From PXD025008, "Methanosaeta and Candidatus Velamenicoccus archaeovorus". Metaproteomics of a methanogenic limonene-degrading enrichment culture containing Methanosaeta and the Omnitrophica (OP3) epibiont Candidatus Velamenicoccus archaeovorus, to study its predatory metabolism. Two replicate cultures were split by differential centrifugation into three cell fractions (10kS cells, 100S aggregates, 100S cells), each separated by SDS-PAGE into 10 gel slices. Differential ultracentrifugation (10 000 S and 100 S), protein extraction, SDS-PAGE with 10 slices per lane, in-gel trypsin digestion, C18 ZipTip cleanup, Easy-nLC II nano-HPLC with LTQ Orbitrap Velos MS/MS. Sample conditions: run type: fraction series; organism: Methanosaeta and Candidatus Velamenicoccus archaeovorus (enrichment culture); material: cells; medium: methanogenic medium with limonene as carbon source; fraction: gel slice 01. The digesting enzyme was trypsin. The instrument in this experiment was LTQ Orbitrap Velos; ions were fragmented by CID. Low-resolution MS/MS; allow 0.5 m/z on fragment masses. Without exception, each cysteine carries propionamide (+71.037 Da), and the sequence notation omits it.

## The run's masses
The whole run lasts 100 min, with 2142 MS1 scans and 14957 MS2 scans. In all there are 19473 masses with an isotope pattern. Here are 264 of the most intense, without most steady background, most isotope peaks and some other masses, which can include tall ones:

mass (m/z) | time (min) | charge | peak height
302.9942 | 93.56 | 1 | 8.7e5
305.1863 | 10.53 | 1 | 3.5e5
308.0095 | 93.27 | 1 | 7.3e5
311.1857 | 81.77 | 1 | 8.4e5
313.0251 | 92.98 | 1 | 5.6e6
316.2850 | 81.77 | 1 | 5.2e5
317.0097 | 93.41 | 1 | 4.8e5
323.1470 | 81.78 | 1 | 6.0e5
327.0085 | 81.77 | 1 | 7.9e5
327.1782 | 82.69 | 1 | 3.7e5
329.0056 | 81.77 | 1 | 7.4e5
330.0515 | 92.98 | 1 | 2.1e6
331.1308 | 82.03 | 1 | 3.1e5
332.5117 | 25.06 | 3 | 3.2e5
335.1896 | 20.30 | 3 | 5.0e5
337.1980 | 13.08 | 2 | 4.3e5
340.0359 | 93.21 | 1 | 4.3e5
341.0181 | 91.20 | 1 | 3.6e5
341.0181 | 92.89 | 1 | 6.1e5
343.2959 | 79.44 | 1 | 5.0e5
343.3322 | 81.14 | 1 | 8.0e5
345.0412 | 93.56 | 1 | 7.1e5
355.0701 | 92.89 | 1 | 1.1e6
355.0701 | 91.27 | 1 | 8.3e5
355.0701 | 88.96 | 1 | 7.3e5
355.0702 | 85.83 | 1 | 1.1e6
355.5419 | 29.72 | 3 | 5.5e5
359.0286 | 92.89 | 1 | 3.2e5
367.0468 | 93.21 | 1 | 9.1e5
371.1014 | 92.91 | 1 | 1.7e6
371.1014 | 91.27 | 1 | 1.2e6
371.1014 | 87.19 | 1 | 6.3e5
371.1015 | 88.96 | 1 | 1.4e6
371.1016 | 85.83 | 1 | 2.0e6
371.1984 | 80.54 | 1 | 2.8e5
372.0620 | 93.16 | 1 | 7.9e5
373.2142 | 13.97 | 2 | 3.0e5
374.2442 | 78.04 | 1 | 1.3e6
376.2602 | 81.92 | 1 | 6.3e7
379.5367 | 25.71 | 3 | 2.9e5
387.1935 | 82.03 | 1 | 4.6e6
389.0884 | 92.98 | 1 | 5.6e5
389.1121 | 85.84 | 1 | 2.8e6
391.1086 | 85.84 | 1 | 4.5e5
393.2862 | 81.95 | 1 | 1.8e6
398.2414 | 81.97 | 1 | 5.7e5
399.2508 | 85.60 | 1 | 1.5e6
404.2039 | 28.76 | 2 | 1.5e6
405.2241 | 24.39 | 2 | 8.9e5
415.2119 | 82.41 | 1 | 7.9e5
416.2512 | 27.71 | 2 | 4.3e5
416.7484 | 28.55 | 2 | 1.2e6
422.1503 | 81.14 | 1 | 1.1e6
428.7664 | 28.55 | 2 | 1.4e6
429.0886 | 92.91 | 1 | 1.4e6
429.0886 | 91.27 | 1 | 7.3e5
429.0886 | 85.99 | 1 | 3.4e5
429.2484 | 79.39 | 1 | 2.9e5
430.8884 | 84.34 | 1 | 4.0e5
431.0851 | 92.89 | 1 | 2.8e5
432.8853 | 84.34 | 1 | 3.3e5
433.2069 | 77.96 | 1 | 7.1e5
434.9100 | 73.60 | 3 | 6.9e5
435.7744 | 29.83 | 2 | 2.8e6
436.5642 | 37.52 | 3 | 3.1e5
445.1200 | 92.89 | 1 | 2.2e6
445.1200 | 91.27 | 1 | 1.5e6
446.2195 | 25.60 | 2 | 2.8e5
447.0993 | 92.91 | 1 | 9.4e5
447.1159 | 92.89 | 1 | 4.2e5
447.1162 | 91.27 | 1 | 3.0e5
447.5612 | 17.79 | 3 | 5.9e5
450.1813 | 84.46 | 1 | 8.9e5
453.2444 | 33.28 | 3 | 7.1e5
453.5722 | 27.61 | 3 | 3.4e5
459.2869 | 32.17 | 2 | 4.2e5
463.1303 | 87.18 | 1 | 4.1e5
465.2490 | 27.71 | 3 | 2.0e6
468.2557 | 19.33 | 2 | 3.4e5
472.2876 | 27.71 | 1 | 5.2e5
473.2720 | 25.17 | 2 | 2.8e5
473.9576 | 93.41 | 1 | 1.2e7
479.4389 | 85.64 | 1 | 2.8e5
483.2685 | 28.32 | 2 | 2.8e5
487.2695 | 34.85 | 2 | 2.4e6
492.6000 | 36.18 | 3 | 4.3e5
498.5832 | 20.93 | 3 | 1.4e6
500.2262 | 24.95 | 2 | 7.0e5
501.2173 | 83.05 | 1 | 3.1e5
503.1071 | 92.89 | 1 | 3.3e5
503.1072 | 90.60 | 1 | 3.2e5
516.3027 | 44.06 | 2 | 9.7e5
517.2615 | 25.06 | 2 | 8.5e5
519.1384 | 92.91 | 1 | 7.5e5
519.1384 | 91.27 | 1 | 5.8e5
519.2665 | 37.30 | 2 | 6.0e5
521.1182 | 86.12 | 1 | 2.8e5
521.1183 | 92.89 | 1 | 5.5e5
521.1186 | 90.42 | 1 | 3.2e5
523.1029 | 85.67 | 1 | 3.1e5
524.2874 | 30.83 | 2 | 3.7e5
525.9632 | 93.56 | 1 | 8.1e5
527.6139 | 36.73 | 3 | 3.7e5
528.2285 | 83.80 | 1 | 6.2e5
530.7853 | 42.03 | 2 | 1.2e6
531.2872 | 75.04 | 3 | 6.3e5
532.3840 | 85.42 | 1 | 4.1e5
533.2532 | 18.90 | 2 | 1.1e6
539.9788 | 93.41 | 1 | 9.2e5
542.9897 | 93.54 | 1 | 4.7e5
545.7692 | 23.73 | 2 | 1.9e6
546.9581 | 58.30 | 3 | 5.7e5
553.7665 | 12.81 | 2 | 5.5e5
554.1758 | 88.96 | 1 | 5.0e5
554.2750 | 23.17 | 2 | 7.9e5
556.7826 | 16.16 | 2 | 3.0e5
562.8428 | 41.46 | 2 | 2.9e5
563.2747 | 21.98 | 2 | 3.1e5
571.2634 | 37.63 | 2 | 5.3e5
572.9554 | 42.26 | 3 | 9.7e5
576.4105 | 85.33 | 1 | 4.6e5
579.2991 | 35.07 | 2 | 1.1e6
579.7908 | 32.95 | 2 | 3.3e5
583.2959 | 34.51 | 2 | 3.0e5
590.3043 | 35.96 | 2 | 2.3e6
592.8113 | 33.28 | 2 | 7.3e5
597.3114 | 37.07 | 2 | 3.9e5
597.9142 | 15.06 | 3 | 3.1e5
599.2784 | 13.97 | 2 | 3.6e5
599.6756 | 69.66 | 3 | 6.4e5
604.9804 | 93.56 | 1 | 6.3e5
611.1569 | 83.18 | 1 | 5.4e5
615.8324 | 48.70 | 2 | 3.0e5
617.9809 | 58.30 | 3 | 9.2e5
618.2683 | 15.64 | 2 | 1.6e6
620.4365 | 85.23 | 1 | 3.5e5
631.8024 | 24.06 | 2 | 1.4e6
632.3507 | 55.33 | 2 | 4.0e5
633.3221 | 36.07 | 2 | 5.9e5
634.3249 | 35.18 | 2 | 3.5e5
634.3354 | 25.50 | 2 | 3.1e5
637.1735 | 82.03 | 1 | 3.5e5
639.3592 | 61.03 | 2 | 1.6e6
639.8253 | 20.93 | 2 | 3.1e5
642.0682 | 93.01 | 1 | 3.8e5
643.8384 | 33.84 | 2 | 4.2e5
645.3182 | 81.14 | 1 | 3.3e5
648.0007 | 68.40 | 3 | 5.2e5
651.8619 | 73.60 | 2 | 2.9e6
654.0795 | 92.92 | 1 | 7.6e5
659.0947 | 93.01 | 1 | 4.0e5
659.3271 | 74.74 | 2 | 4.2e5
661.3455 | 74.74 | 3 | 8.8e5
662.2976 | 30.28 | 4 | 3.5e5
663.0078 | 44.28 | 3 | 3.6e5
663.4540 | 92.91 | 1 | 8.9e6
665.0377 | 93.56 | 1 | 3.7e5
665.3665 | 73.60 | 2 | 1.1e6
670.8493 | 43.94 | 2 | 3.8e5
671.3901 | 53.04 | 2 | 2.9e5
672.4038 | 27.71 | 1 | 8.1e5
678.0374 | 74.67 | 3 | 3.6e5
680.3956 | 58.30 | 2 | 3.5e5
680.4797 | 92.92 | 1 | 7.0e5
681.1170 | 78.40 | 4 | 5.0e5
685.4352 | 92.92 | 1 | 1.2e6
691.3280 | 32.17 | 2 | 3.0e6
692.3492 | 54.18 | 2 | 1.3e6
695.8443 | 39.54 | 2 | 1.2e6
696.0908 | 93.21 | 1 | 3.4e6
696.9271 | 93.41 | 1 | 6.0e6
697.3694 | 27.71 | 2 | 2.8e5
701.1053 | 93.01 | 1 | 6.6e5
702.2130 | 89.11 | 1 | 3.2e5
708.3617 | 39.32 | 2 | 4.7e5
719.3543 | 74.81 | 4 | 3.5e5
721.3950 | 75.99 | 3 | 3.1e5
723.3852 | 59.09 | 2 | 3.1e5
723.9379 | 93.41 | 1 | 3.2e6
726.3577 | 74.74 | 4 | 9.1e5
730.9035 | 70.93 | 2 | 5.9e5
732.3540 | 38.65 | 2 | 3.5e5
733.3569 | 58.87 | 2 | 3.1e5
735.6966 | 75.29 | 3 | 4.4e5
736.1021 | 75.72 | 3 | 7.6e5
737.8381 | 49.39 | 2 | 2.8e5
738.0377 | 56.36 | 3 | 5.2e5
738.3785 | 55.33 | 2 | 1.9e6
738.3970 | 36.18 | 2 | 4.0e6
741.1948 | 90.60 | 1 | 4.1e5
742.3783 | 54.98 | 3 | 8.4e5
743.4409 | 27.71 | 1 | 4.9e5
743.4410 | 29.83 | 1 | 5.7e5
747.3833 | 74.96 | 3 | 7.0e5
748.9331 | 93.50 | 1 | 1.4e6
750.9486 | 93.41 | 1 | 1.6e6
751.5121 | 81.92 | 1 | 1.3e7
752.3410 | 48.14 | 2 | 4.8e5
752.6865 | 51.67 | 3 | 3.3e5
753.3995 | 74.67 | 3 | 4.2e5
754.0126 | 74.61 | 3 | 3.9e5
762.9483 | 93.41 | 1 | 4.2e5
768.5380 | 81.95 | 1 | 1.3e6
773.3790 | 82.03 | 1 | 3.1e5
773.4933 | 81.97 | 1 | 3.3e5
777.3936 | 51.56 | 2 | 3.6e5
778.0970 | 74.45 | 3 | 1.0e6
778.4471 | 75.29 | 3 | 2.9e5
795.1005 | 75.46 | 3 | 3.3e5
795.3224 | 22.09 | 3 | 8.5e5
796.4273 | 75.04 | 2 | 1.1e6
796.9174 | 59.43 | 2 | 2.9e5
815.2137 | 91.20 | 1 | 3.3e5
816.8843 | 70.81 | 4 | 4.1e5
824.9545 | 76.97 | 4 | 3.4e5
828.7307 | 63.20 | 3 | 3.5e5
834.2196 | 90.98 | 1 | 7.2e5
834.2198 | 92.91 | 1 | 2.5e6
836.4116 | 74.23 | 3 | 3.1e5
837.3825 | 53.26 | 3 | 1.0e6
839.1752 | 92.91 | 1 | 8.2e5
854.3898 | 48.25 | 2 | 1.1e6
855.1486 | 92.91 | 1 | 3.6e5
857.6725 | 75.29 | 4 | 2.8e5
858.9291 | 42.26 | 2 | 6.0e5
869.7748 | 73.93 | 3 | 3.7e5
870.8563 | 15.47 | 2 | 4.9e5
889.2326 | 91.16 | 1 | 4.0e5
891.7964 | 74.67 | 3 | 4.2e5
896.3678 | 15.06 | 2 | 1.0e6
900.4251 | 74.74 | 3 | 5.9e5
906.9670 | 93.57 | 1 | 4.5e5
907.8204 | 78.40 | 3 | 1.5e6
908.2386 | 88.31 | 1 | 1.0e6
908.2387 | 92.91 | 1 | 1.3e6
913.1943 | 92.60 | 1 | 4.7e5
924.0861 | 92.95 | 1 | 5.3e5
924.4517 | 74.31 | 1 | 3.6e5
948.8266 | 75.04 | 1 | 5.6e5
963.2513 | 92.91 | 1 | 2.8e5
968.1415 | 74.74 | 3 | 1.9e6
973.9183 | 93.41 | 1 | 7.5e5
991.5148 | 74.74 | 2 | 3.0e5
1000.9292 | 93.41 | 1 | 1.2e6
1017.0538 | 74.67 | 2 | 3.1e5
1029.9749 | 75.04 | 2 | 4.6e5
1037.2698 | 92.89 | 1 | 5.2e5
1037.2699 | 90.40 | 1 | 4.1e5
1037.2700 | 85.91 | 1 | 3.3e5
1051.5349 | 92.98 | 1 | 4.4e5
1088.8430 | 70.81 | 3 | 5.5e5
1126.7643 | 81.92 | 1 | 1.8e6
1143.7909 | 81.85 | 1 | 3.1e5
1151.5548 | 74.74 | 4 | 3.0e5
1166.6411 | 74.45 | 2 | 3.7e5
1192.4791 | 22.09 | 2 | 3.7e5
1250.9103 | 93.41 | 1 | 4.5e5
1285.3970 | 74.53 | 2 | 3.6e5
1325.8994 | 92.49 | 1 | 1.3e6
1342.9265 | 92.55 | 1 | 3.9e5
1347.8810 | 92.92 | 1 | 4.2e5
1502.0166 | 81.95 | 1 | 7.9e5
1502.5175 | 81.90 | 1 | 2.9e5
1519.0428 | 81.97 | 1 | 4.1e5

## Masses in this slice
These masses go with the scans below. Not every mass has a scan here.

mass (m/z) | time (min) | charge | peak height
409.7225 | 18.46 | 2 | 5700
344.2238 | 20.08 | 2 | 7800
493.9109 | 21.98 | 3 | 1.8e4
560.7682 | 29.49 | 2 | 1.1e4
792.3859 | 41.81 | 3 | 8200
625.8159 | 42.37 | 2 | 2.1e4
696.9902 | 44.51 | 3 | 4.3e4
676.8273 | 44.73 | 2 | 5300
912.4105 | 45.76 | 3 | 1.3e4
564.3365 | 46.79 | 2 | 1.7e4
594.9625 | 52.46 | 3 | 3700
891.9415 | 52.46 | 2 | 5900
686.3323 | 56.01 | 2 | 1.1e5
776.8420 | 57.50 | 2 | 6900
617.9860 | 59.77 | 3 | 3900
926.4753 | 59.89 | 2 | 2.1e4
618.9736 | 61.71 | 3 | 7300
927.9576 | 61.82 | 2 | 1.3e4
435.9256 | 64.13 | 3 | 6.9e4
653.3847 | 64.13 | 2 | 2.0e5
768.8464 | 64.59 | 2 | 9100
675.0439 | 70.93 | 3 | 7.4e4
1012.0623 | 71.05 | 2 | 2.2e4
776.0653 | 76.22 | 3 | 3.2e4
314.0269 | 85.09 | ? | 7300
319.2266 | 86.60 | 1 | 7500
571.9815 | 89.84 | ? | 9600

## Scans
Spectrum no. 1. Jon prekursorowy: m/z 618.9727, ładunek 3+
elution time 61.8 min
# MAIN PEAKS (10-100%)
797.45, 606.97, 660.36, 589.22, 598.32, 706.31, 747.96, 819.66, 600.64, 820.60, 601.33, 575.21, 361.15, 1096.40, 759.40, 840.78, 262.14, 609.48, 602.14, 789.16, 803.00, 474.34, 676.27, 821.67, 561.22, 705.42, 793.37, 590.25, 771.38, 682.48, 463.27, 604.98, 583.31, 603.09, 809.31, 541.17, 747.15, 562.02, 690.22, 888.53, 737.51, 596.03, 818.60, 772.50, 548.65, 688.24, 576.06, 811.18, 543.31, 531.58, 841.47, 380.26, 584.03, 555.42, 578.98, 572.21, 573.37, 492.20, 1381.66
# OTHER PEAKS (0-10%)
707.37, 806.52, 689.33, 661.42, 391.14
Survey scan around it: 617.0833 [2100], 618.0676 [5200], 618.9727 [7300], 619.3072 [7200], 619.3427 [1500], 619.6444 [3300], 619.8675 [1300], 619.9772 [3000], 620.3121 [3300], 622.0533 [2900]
Peptide call: SYIQDVSSSEVADLVSR
Match probability: 99%
Runners-up: none in contention
Ion assignments: 797.45 b15++, 660.36 y6+, 589.22 y5+, 598.32 b11++, 706.31 b6+, 747.96 b14++, 575.21 y11++, 361.15 y3+, 1096.40 b10+, 759.40 y7+, 840.78 b16++, 262.14 y2+, 803.00 y15++, 474.34 y4+, 793.37 b7+, 682.48 y13++ or b13-H2O++, 888.53 y8+, 737.51 y14-H2O++, 548.65 b10++, 688.24 b6-H2O+, 380.26 y7++, 492.20 b4+, 1381.66 b13+, 707.37 b6+ M+1, 661.42 y6+ M+1

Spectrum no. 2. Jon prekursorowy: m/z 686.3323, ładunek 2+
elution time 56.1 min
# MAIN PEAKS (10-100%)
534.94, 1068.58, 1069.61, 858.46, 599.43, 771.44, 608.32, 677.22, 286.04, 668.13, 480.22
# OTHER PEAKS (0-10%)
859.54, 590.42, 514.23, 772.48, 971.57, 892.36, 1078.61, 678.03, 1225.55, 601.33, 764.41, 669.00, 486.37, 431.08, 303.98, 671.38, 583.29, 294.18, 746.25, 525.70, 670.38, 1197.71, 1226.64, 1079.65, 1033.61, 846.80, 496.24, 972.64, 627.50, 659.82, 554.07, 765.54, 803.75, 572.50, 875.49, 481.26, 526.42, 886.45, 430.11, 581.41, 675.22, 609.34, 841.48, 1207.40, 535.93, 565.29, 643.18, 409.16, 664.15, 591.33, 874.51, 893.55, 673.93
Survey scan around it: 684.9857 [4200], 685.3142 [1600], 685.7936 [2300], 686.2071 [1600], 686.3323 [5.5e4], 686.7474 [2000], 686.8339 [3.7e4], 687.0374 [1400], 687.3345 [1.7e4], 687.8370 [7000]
Peptide call: SSEPLSYQWFK
Match probability: 99%
Runners-up: none in contention
Ion assignments: 534.94 y8++, 1068.58 y8+, 1069.61 y8+ M+1, 858.46 y6+, 599.43 y9++, 771.44 y5+, 608.32 y4+, 677.22 parent-H2O++, 286.04 b3-H2O+, 480.22 y3+, 859.54 y6+ M+1, 590.42 y4-H2O+ or y9-H2O++, 514.23 b5+, 772.48 y5+ M+1, 971.57 y7+, 892.36 b8+, 1078.61 b9+, 1225.55 b10+, 601.33 b6+, 764.41 b7+, 583.29 b6-H2O+, 294.18 y2+, 1197.71 y9+, 1226.64 b10+ M+1, 1079.65 b9+ M+1, 496.24 b5-H2O+, 972.64 y7+ M+1, 765.54 b7+ M+1, 875.49 b8-NH3+, 481.26 y3+ M+1, 609.34 y4+ M+1, 841.48 y6-NH3+, 874.51 b8-H2O+, 893.55 b8+ M+1

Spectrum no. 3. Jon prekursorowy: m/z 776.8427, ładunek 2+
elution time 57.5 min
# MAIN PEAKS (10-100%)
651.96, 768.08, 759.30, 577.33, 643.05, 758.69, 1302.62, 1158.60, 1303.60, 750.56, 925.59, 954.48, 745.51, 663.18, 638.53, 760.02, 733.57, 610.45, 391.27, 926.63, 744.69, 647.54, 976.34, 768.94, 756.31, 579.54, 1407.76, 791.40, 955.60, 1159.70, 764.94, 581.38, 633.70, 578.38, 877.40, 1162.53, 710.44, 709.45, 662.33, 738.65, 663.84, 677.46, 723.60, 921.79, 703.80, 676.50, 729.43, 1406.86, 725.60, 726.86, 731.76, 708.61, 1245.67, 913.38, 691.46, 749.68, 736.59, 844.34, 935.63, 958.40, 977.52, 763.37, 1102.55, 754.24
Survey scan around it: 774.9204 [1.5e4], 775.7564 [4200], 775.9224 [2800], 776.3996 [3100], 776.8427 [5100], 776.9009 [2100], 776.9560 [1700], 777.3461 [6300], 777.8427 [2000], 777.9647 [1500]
Peptide call: SYGSGM[Oxidation]YDVWLMK
Match probability: 99%
Runners-up: none in contention
Ion assignments: 651.96 y11++, 768.08 parent-H2O++, 577.33 y4+, 643.05 y11-H2O++, 1302.62 y11+, 1158.60 y9+, 1303.60 y11+ M+1, 954.48 y7+, 733.57 y12++, 391.27 y3+, 976.34 b9+, 791.40 y6+, 955.60 y7+ M+1, 1159.70 y9+ M+1, 578.38 y4+ M+1, 877.40 b8+, 1162.53 b10+, 676.50 y5+, 1245.67 y10+, 958.40 b9-H2O+, 977.52 b9+ M+1

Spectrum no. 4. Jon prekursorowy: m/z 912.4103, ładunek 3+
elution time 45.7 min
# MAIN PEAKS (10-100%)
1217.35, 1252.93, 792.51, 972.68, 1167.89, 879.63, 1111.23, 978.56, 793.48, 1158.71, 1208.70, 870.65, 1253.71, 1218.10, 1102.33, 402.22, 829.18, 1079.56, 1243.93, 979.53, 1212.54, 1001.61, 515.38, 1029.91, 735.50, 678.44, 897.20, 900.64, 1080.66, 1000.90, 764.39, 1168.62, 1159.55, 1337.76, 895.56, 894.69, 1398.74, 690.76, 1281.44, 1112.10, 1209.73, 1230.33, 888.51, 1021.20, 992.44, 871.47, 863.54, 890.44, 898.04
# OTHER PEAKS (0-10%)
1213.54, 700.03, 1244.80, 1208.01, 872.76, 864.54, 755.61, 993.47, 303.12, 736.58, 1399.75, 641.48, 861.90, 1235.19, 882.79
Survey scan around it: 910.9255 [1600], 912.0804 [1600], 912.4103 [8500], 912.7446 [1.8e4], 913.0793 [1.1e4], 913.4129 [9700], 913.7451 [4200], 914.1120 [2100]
Peptide call: NYGGAREDEGYSVEETADGGYIVAGR
Match probability: 99%
Runners-up: none in contention
Ion assignments: 1217.35 b23++, 1252.93 b24++, 792.51 y8+, 972.68 b18++, 1167.89 b22++, 879.63 b16++, 1111.23 b21++, 978.56 y10+, 793.48 y8+ M+1, 1158.71 b22-H2O++, 1208.70 y12+, 870.65 b16-H2O++, 402.22 y4+, 829.18 b15++, 1079.56 y11+, 979.53 y10+ M+1, 1212.54 b11+, 515.38 y5+, 735.50 y7+, 678.44 y6+, 1080.66 y11+ M+1, 1000.90 b19++, 764.39 b14++, 1337.76 y13+, 1398.74 b13+, 1209.73 y12+ M+1, 992.44 b9+, 863.54 b8+ or y17-H2O++, 890.44 y9-NH3+, 1213.54 b11+ M+1, 700.03 b13++, 872.76 y17++, 755.61 b14-H2O++, 993.47 b9+ M+1, 303.12 y3+, 736.58 y7+ M+1, 1399.75 b13+ M+1

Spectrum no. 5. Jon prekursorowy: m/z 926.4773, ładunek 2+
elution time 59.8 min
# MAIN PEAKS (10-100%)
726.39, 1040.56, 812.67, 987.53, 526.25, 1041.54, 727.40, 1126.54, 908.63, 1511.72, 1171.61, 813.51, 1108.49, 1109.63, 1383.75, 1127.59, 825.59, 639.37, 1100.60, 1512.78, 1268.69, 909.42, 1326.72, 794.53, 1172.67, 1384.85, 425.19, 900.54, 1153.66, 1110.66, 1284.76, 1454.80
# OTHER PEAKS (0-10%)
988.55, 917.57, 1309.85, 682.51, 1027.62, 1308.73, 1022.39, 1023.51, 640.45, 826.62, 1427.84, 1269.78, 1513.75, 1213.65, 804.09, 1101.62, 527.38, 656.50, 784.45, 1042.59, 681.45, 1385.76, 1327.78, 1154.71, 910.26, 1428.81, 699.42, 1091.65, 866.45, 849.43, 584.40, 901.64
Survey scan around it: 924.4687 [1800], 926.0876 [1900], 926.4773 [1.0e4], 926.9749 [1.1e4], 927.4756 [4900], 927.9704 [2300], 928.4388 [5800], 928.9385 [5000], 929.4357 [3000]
Peptide call: GGILGADDINTVSLTYSR
Match probability: 99%
Runners-up: none in contention
Ion assignments: 726.39 y6+, 1040.56 y9+, 526.25 y4+, 1041.54 y9+ M+1, 727.40 y6+ M+1, 1126.54 b12+, 1511.72 y14+, 1108.49 b12-H2O+, 1383.75 y12+, 1127.59 b12+ M+1, 825.59 y7+, 639.37 y5+, 1512.78 y14+ M+1, 1268.69 y11+, 1326.72 b14+, 1384.85 y12+ M+1, 425.19 y3+, 1153.66 y10+, 1454.80 y13+, 917.57 parent-H2O++, 1027.62 b11+, 1308.73 b14-H2O+, 640.45 y5+ M+1, 826.62 y7+ M+1, 1427.84 b15+, 1269.78 y11+ M+1, 1213.65 b13+, 527.38 y4+ M+1, 784.45 a9+, 681.45 b8-H2O+, 1327.78 b14+ M+1, 1154.71 y10+ M+1, 1428.81 b15+ M+1, 699.42 b8+, 584.40 b7+

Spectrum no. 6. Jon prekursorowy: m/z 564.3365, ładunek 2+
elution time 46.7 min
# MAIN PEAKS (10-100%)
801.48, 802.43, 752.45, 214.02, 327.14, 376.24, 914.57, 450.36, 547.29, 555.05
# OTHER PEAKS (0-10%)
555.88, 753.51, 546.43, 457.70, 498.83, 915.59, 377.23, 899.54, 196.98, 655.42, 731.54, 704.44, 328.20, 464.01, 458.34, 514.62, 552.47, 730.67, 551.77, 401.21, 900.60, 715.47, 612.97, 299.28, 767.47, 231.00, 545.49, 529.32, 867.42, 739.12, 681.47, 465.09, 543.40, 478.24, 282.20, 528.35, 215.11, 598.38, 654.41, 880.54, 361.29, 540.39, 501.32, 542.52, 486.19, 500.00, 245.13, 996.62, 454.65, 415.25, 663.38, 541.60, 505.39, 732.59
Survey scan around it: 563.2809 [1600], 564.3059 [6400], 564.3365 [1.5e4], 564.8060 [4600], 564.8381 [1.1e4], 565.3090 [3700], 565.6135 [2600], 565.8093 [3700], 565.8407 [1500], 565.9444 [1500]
Peptide call: VNIPTEILTK
Match probability: 99%
Runners-up: none in contention
Ion assignments: 801.48 y7+, 802.43 y7+ M+1, 214.02 b2+, 327.14 b3+, 914.57 y8+, 555.05 parent-H2O++, 457.70 y8++, 915.59 y8+ M+1, 196.98 b2-NH3+, 704.44 y6+

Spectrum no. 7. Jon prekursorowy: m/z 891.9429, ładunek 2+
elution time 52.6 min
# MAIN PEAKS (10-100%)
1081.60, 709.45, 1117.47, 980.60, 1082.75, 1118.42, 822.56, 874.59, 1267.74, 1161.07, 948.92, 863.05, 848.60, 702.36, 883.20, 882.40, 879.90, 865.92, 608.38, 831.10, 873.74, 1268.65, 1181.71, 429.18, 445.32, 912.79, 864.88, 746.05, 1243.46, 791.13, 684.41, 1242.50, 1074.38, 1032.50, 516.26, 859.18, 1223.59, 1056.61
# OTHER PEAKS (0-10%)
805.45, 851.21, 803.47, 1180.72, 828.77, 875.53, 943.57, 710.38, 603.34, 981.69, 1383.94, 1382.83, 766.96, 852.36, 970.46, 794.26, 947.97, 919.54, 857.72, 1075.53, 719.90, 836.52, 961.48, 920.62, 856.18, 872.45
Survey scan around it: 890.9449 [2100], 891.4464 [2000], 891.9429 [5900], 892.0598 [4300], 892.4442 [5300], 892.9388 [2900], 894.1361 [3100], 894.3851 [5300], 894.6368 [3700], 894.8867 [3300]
Peptide call: SPDTDSVTSAITYANLK
Match probability: 99%
Runners-up: none in contention
Ion assignments: 1081.60 y10+, 709.45 y6+, 980.60 y9+, 1082.75 y10+ M+1, 822.56 y7+, 1267.74 y12+, 848.60 y16++, 702.36 b7+, 883.20 parent-H2O++, 608.38 y5+, 1268.65 y12+ M+1, 445.32 y4+, 684.41 b7-H2O+, 516.26 b5+, 1056.61 b11-H2O+, 805.45 y7-NH3+, 803.47 b8+, 1180.72 y11+, 710.38 y6+ M+1, 603.34 b6+, 981.69 y9+ M+1, 1383.94 y13+ M+1, 1382.83 y13+, 961.48 b10+, 872.45 b9-H2O+

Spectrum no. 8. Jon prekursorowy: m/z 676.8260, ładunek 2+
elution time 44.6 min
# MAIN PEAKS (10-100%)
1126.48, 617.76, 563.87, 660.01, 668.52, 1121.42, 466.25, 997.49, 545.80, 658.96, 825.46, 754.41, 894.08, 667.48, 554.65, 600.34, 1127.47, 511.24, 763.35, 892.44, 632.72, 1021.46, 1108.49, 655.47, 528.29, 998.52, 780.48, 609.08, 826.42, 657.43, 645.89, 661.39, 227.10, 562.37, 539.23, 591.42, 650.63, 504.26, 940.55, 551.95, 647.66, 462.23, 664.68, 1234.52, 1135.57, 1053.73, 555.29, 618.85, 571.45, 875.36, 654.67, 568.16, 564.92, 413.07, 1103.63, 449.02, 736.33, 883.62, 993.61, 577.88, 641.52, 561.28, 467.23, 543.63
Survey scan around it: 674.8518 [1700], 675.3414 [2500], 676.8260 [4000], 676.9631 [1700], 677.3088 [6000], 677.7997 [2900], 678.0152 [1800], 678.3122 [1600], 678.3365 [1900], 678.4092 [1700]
Peptide call: LIEGDFPDYQR
Match probability: 99%
Runners-up: none in contention
Ion assignments: 1126.48 y9+, 563.87 y9++, 466.25 y3+, 997.49 y8+, 825.46 y6+, 754.41 b7-H2O+, 1127.47 y9+ M+1, 528.29 b5+, 998.52 y8+ M+1, 826.42 y6+ M+1, 657.43 b6-H2O+, 227.10 b2+, 940.55 y7+, 467.23 y3+ M+1

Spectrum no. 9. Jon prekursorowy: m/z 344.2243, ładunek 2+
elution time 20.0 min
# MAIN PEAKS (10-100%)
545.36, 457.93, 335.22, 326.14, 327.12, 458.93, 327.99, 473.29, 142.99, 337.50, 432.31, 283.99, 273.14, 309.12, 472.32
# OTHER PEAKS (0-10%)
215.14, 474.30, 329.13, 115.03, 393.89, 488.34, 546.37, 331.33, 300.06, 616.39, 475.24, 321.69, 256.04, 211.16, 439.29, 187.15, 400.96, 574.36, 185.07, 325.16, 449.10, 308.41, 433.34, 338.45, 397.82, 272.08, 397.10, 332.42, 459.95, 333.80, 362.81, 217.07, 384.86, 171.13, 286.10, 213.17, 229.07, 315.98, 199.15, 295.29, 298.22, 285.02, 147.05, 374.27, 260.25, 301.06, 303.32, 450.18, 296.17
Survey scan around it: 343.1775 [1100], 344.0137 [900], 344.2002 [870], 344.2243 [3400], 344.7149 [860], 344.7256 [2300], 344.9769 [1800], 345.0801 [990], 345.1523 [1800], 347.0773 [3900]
Peptide call: AALTALK
Match probability: 95%
Runners-up: none in contention
Ion assignments: 545.36 y5+, 335.22 parent-H2O++, 142.99 b2+, 432.31 y4+, 273.14 y5++, 115.03 a2+, 546.37 y5+ M+1, 331.33 y3+, 616.39 y6+, 433.34 y4+ M+1, 147.05 y1+, 260.25 y2+

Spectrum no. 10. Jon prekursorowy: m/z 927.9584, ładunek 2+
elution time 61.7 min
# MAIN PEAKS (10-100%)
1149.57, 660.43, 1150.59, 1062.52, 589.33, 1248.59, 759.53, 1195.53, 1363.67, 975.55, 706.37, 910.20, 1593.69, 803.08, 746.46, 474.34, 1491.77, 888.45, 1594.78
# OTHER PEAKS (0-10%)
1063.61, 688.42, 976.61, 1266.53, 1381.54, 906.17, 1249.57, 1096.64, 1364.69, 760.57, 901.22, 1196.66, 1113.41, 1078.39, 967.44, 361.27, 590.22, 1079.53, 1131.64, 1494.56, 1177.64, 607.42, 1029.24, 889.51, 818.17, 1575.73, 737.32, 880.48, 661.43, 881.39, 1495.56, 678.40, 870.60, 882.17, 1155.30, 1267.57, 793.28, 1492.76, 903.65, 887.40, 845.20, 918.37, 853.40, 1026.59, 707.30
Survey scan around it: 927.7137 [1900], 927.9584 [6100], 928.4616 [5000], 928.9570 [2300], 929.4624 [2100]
Same neutral mass as scan 1, at another charge and at about the same time. Shared peaks include that scan's b13+, y3+, y4+, y5+, y6+, y7+, y8+ and y15++.
Peptide call: SYIQDVSSSEVADLVSR
Match probability: 99%
Runners-up: none in contention
Ion assignments: 1149.57 y11+, 660.43 y6+, 1150.59 y11+ M+1, 1062.52 y10+, 589.33 y5+, 1248.59 y12+ or b12-H2O+, 759.53 y7+, 1195.53 b11+, 1363.67 y13+, 975.55 y9+, 706.37 b6+, 1593.69 b15+, 803.08 y15++, 746.46 y14++, 474.34 y4+, 1491.77 y14+, 888.45 y8+, 1594.78 b15+ M+1, 1063.61 y10+ M+1, 688.42 b6-H2O+, 976.61 y9+ M+1, 1266.53 b12+, 1381.54 b13+, 760.57 y7+ M+1, 1196.66 b11+ M+1, 1078.39 b10-H2O+, 967.44 b9+, 361.27 y3+, 1131.64 y11-H2O+, 1494.56 b14+, 1177.64 b11-H2O+, 607.42 b5+, 889.51 y8+ M+1, 1575.73 b15-H2O+, 880.48 b8+, 661.43 y6+ M+1, 1495.56 b14+ M+1, 678.40 a6+, 870.60 y8-H2O+, 1267.57 b12+ M+1, 793.28 b7+, 1492.76 y14+ M+1, 707.30 b6+ M+1

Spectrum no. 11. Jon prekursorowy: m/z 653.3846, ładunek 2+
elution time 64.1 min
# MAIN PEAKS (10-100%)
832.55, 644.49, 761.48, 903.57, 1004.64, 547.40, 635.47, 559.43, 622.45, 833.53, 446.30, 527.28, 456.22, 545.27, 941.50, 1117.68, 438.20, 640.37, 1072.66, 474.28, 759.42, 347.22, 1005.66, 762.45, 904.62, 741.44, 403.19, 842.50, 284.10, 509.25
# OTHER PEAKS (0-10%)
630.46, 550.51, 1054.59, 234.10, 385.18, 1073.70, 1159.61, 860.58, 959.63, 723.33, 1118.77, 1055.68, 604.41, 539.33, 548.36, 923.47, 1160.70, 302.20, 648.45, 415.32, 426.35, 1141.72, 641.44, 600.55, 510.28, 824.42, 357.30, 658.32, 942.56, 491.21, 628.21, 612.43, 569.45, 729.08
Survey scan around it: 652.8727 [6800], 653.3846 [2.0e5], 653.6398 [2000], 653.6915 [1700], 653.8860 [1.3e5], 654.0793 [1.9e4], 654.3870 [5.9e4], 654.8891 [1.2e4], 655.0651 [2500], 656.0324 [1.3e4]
Peptide call: TSLTAAITTVLSK
Match probability: 99%
Runners-up: none in contention
Ion assignments: 832.55 y8+, 644.49 parent-H2O++, 761.48 y7+, 903.57 y9+, 1004.64 y10+, 547.40 y5+, 559.43 y11++, 833.53 y8+ M+1, 446.30 y4+, 527.28 b6-H2O+, 456.22 b5-H2O+, 545.27 b6+, 941.50 b10-H2O+, 1117.68 y11+, 640.37 b7-H2O+, 1072.66 b11+, 474.28 b5+, 759.42 b8+, 347.22 y3+, 1005.66 y10+ M+1, 762.45 y7+ M+1, 904.62 y9+ M+1, 741.44 b8-H2O+, 403.19 b4+, 842.50 b9-H2O+, 284.10 b3-H2O+, 630.46 y6-H2O+ or a7+, 550.51 y11-H2O++, 1054.59 b11-H2O+, 234.10 y2+, 385.18 b4-H2O+, 1073.70 b11+ M+1, 1159.61 b12+, 860.58 b9+, 959.63 b10+, 1118.77 y11+ M+1, 1055.68 b11-H2O+ M+1, 548.36 y5+ M+1, 1160.70 b12+ M+1, 302.20 b3+, 648.45 y6+, 1141.72 b12-H2O+, 641.44 b7-H2O+ M+1, 658.32 b7+

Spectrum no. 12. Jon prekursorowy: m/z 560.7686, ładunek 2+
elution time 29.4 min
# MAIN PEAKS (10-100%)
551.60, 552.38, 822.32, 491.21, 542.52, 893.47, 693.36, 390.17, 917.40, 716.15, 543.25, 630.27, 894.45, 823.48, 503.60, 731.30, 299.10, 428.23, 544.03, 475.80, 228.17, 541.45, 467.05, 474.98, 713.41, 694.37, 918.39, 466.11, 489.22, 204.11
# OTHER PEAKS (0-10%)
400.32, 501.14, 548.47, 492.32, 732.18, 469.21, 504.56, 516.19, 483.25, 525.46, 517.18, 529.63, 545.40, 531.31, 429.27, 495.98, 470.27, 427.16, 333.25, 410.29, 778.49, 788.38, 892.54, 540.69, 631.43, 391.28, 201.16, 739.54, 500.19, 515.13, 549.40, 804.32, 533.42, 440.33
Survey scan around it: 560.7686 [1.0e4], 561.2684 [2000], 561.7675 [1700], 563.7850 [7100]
Peptide call: GGIAEMATGEGK
Match probability: 99%
Runners-up: none in contention
Ion assignments: 551.60 parent-H2O++, 822.32 y8+, 491.21 y5+, 893.47 y9+, 693.36 y7+, 390.17 y4+, 917.40 b10+, 630.27 b7+, 894.45 y9+ M+1, 823.48 y8+ M+1, 731.30 b8+, 299.10 b4+, 428.23 b5+, 228.17 b3+, 694.37 y7+ M+1, 918.39 b10+ M+1, 204.11 y2+, 492.32 y5+ M+1, 732.18 b8+ M+1, 531.31 a6+, 333.25 y3+, 410.29 b5-H2O+, 788.38 b9+, 631.43 b7+ M+1, 391.28 y4+ M+1, 804.32 y8-H2O+

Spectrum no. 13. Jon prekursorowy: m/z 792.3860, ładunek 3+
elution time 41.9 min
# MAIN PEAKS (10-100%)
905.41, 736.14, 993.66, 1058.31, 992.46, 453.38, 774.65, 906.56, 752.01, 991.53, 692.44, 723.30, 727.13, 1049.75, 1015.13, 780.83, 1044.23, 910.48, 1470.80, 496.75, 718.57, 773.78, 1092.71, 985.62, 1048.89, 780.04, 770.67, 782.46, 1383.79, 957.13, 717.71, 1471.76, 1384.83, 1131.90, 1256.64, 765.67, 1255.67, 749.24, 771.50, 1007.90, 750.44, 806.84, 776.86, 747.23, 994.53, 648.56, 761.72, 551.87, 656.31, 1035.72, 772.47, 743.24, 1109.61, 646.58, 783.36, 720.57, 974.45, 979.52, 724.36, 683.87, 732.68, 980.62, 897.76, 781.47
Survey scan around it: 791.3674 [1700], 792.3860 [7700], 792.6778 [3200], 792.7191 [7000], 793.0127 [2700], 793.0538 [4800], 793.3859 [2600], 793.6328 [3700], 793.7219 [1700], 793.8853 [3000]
Peptide call: IFEGQAHPVLYQSPTDM[Oxidation]GVNR
Match probability: 99%
Runners-up: none in contention
Ion assignments: 905.41 y8+, 736.14 b13++, 993.66 y18++, 1058.31 y19++, 992.46 y9+, 453.38 y8++, 906.56 y8+ M+1, 692.44 b12++, 727.13 b13-H2O++, 1044.23 b19++, 1470.80 b13+, 496.75 y9++, 1092.71 b10+, 1383.79 b12+, 1471.76 b13+ M+1, 1384.83 b12+ M+1, 1131.90 y20++, 1255.67 b11+, 974.45 y9-H2O+, 979.52 b9+

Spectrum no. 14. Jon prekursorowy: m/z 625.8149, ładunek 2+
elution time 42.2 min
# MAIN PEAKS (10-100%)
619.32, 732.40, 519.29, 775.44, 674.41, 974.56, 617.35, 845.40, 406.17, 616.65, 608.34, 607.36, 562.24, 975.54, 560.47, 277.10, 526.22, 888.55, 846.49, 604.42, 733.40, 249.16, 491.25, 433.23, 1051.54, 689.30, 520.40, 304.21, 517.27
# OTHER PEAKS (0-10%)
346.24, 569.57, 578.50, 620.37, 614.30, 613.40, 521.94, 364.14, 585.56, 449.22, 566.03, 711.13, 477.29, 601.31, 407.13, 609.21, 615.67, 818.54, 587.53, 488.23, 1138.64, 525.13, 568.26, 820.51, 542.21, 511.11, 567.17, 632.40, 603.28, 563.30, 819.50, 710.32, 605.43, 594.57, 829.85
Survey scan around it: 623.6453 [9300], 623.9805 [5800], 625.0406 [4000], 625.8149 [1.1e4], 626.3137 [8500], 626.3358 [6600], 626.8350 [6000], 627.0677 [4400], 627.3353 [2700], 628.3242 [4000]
Peptide call: IYEIIGEEER
Match probability: 99%
Runners-up: none in contention
Ion assignments: 619.32 y5+, 732.40 y6+, 519.29 b4+, 974.56 y8+, 845.40 y7+, 406.17 b3+, 616.65 parent-H2O++, 562.24 y4+, 975.54 y8+ M+1, 560.47 y9-H2O++, 277.10 b2+, 846.49 y7+ M+1, 604.42 a5+, 733.40 y6+ M+1, 249.16 a2+, 491.25 a4+, 433.23 y3+, 689.30 b6+, 520.40 b4+ M+1, 304.21 y2+, 569.57 y9++, 620.37 y5+ M+1, 614.30 b5-H2O+, 601.31 y5-H2O+, 407.13 b3+ M+1, 818.54 b7+, 632.40 b5+, 563.30 y4+ M+1, 819.50 b7+ M+1

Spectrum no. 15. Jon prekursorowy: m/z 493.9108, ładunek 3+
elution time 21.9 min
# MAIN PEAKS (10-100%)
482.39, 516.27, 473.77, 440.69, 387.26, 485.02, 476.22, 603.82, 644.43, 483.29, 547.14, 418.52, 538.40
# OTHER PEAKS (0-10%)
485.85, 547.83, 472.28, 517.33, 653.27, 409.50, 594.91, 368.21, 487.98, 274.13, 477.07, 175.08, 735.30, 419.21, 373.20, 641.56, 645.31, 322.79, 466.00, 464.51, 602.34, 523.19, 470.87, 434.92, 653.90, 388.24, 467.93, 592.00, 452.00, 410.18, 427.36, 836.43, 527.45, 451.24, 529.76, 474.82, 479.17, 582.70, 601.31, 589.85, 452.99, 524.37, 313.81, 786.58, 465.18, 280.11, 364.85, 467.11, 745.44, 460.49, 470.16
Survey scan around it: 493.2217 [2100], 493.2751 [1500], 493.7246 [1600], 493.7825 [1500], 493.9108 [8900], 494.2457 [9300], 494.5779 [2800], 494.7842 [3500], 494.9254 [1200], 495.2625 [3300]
Peptide call: AAHEGGPDTQELVR
Match probability: 99%
Runners-up: none in contention
Ion assignments: 482.39 b10++, 516.27 y4+, 473.77 b10-H2O++, 387.26 y3+, 603.82 b12++, 644.43 y5+, 547.14 b11++, 418.52 b9++, 538.40 b11-H2O++, 517.33 y4+ M+1, 653.27 b13++, 368.21 b8++, 274.13 y2+, 175.08 y1+, 735.30 b8+, 645.31 y5+ M+1, 523.19 b6+, 388.24 y3+ M+1, 836.43 b9+, 280.11 b3+, 745.44 y6+

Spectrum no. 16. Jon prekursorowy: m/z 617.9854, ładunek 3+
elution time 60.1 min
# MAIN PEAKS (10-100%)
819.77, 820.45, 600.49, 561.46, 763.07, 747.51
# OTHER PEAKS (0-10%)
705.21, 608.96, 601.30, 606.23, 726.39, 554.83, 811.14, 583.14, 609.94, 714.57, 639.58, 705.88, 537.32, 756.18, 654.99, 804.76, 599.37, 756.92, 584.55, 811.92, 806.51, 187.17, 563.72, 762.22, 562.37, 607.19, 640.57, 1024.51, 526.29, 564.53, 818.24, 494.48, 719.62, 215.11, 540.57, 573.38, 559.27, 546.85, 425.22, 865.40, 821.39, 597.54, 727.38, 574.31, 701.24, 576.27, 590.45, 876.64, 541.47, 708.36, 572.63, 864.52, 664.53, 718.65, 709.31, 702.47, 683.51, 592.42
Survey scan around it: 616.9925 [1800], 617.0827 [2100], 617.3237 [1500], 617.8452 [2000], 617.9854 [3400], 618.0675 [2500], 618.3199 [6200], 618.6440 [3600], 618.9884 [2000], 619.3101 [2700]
The same neutral mass as scan 5, in a different charge state and at about the same time. Shared peaks include that scan's b7+, y4+ and y5+.
Peptide call: GGILGADDINTVSLTYSR
Match probability: 90%
Runners-up: none in contention
Ion assignments: 747.51 y14-H2O++, 639.58 y5+, 584.55 b7+, 526.29 y4+

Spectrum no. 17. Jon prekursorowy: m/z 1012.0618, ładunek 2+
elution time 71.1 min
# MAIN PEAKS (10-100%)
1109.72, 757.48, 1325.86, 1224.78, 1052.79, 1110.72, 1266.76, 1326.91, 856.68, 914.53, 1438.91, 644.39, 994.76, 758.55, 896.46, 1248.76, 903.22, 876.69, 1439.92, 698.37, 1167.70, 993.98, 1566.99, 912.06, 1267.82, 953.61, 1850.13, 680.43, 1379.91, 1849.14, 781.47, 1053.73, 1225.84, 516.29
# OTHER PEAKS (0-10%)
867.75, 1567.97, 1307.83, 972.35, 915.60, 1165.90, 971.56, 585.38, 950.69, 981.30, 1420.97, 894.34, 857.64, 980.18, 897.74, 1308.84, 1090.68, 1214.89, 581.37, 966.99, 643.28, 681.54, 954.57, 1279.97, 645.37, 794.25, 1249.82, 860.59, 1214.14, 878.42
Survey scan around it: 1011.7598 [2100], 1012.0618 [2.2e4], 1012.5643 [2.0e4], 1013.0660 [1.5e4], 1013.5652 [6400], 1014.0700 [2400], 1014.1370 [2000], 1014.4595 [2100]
Peptide call: VTAGQQLTDGPVVLQDILR
Match probability: 99%
Runners-up: none in contention
Ion assignments: 1109.72 y10+, 757.48 y6+, 1325.86 y12+, 1224.78 y11+, 1052.79 y9+, 1110.72 y10+ M+1, 1266.76 b13+, 1326.91 y12+ M+1, 856.68 y7+, 914.53 b9+, 1438.91 y13+, 644.39 y5+, 758.55 y6+ M+1, 896.46 b9-H2O+, 1248.76 b13-H2O+, 903.22 y17-H2O++, 876.69 y16++, 1439.92 y13+ M+1, 698.37 b7+, 1167.70 b12+, 1566.99 y14+, 912.06 y17++, 1267.82 b13+ M+1, 953.61 b10-H2O+ or y18-H2O++, 1850.13 b18+ M+1, 680.43 b7-H2O+, 1379.91 b14+, 1849.14 b18+, 781.47 b8-H2O+, 1053.73 y9+ M+1, 1225.84 y11+ M+1, 516.29 y4+, 867.75 y16-H2O++, 1567.97 y14+ M+1, 1307.83 y12-H2O+, 915.60 b9+ M+1, 971.56 b10+, 585.38 b6+, 1420.97 y13-H2O+, 857.64 y7+ M+1, 645.37 y5+ M+1

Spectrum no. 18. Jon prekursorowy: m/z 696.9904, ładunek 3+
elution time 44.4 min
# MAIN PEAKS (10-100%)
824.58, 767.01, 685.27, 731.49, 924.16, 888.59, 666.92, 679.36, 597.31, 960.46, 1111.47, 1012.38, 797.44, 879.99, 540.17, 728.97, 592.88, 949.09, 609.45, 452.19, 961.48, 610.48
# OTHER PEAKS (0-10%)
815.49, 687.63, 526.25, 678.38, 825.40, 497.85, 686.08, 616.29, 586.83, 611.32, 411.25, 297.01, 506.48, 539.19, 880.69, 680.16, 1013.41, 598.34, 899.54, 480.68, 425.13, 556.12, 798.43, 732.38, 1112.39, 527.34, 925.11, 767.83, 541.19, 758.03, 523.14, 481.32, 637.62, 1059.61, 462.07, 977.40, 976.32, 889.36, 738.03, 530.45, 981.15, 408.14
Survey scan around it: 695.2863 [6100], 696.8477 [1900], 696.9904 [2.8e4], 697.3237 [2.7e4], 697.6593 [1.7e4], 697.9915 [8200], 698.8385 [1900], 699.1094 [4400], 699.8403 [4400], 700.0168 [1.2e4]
Peptide call: QNAQDAEDSAVYTVADHVR
Match probability: 99%
Runners-up: none in contention
Ion assignments: 824.58 y15++, 767.01 y14++, 731.49 y13++, 924.16 y17++, 888.59 y16++, 666.92 y12++, 679.36 y6-NH3+, 597.31 y5+, 960.46 y8+, 1111.47 b11-H2O+, 1012.38 b10-H2O+, 797.44 y7+, 540.17 b5-NH3+, 592.88 y16+++, 949.09 b18-H2O++, 609.45 y11++, 961.48 y8+ M+1, 815.49 y15-H2O++, 526.25 y4+, 678.38 y6-H2O+, 616.29 y17+++, 411.25 y3+, 539.19 b5-H2O+, 598.34 y5+ M+1, 425.13 b4-NH3+, 798.43 y7+ M+1, 1112.39 b11-H2O+ M+1, 541.19 b5-NH3+ M+1, 1059.61 y9+, 530.45 y9++, 981.15 y18++

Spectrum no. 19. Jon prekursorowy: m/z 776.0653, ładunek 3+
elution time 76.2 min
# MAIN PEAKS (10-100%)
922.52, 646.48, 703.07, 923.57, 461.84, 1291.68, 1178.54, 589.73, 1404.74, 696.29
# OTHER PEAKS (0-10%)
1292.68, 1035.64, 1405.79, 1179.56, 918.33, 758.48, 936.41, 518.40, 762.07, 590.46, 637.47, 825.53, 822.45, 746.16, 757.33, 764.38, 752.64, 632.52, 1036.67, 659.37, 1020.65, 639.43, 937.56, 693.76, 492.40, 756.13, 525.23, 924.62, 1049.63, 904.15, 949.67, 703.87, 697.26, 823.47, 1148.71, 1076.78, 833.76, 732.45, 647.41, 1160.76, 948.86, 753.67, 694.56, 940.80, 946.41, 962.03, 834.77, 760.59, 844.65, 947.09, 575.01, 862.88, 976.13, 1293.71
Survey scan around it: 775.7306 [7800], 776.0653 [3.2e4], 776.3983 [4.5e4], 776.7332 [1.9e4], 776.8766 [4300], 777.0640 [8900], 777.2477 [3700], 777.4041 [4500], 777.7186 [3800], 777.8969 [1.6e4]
Peptide call: EGLM[Oxidation]FGEGVLEILPEGFGFLR
Match probability: 99%
Runners-up: none in contention
Ion assignments: 922.52 y8+, 646.48 b12++, 703.07 b13++, 923.57 y8+ M+1, 461.84 y8++, 1291.68 b12+, 1178.54 b11+, 589.73 b11++, 1404.74 b13+, 696.29 y6+ or y12++, 1292.68 b12+ M+1, 1035.64 y9+, 1405.79 b13+ M+1, 1179.56 b11+ M+1, 936.41 b9+, 518.40 y9++, 637.47 b12-H2O++, 825.53 y7+, 1036.67 y9+ M+1, 492.40 y4+, 525.23 b10++, 1049.63 b10+, 1148.71 y10+, 1076.78 b20++

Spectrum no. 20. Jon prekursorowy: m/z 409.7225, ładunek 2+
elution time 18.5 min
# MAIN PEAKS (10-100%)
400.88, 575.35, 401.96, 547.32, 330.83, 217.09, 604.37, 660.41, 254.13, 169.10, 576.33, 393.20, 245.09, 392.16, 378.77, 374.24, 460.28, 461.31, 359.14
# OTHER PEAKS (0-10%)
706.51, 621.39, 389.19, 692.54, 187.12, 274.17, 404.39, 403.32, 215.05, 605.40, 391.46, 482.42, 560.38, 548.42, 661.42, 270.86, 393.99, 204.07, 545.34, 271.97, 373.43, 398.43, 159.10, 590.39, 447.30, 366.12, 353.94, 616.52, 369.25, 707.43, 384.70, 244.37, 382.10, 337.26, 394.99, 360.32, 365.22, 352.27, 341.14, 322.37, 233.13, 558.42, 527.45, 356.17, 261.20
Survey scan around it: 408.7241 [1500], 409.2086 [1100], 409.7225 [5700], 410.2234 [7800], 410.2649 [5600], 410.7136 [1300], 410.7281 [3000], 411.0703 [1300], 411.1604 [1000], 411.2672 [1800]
Peptide call: ASLSADVR
Match probability: 99%
Runners-up: none in contention
Ion assignments: 400.88 parent-H2O++, 547.32 y5+, 330.83 y6++, 660.41 y6+, 254.13 b3-H2O+, 374.24 y7++, 460.28 y4+, 359.14 b4+, 389.19 y3+, 274.17 y2+, 548.42 y5+ M+1, 661.42 y6+ M+1, 545.34 b6+, 159.10 b2+, 360.32 b4+ M+1, 341.14 b4-H2O+

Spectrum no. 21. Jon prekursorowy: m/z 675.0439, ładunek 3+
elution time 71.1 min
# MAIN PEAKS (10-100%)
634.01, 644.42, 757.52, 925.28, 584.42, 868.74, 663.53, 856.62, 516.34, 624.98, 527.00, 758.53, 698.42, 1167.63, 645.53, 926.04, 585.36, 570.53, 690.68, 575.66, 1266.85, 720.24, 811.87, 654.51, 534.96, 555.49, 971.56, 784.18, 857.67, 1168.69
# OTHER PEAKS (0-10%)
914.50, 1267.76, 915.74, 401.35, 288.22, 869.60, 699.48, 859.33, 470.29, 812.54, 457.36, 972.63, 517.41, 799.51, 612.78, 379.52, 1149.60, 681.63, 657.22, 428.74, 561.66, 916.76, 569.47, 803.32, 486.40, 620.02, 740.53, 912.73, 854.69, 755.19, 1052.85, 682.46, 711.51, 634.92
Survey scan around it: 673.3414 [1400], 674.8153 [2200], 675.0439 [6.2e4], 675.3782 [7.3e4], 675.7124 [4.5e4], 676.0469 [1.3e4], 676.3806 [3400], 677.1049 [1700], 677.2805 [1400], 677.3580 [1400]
Same neutral mass as scan 17, in a different charge state and at about the same time. Recurring here: that scan's b9+, b10+, b12+, b13+, y4+, y5+, y6+ and y7+.
Peptide call: VTAGQQLTDGPVVLQDILR
Match probability: 99%
Runners-up: none in contention
Ion assignments: 634.01 b13++, 644.42 y5+, 757.52 y6+, 925.28 b18++, 584.42 b12++, 868.74 b17++, 663.53 y12++, 856.62 y7+, 516.34 y4+, 624.98 b13-H2O++, 527.00 y9++, 758.53 y6+ M+1, 698.42 b7+, 1167.63 b12+, 645.53 y5+ M+1, 690.68 b14++, 1266.85 b13+, 720.24 y13++, 811.87 b16++, 654.51 y12-H2O++, 534.96 b11++, 555.49 y10++, 971.56 b10+, 784.18 y14++, 857.67 y7+ M+1, 1168.69 b12+ M+1, 914.50 b9+, 1267.76 b13+ M+1, 401.35 y3+, 288.22 y2+, 699.48 b7+ M+1, 457.36 b5+, 972.63 b10+ M+1, 517.41 y4+ M+1, 799.51 b8+, 612.78 y11++, 379.52 y6++, 1149.60 b12-H2O+, 428.74 y7++, 486.40 b10++, 740.53 y6-NH3+

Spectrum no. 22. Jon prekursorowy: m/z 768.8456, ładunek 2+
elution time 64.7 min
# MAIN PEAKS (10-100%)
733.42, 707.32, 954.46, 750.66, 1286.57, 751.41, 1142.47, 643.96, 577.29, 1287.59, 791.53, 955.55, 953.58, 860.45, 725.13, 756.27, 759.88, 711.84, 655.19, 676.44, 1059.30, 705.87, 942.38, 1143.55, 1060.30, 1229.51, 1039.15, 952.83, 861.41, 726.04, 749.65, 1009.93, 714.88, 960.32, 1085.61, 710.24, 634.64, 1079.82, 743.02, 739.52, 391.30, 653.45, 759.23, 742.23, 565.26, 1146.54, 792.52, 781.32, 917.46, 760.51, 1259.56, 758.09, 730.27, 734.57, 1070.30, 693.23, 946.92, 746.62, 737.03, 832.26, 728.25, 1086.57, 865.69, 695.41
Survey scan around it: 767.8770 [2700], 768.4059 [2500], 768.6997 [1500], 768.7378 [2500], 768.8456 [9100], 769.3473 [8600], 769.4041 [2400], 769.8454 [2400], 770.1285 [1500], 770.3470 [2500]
Against scan 3, this peptide measures about 15.99 Da lighter. Shared peaks include scan 3's y3+, y4+, y5+, y6+ and y7+. Shifted by that mass: scan 3's b9+ to 960.32, b10+ to 1146.54, y9+ to 1142.47, y10+ to 1229.51, y11+ to 1286.57.
Peptide call: SYGSGMYDVWLMK
Match probability: 99%
Runners-up: none in contention
Ion assignments: 954.46 y7+, 1286.57 y11+, 1142.47 y9+, 643.96 y11++, 577.29 y4+, 1287.59 y11+ M+1, 791.53 y6+, 955.55 y7+ M+1, 759.88 parent-H2O++, 676.44 y5+, 942.38 b9-H2O+, 1143.55 y9+ M+1, 1229.51 y10+, 960.32 b9+, 1085.61 y8+, 391.30 y3+, 565.26 b6-H2O+, 1146.54 b10+, 792.52 y6+ M+1, 1259.56 b11+, 728.25 b7-H2O+, 1086.57 y8+ M+1

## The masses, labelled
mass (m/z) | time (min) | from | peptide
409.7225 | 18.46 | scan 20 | ASLSADVR
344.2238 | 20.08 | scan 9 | AALTALK
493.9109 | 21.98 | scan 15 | AAHEGGPDTQELVR
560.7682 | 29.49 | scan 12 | GGIAEMATGEGK
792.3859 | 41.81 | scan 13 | IFEGQAHPVLYQSPTDM[Oxidation]GVNR
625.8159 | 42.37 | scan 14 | IYEIIGEEER
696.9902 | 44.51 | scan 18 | QNAQDAEDSAVYTVADHVR
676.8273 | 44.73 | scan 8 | LIEGDFPDYQR
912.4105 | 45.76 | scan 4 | NYGGAREDEGYSVEETADGGYIVAGR
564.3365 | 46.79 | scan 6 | VNIPTEILTK
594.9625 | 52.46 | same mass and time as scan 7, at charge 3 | SPDTDSVTSAITYANLK
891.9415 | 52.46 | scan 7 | SPDTDSVTSAITYANLK
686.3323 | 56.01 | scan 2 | SSEPLSYQWFK
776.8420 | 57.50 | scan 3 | SYGSGM[Oxidation]YDVWLMK
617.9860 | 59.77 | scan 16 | GGILGADDINTVSLTYSR
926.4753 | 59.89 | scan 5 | GGILGADDINTVSLTYSR
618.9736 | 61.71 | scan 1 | SYIQDVSSSEVADLVSR
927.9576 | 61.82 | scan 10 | SYIQDVSSSEVADLVSR
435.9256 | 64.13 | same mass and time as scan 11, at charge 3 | TSLTAAITTVLSK
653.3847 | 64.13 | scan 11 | TSLTAAITTVLSK
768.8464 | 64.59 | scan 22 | SYGSGMYDVWLMK
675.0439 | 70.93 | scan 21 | VTAGQQLTDGPVVLQDILR
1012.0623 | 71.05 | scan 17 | VTAGQQLTDGPVVLQDILR
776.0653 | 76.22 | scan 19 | EGLM[Oxidation]FGEGVLEILPEGFGFLR
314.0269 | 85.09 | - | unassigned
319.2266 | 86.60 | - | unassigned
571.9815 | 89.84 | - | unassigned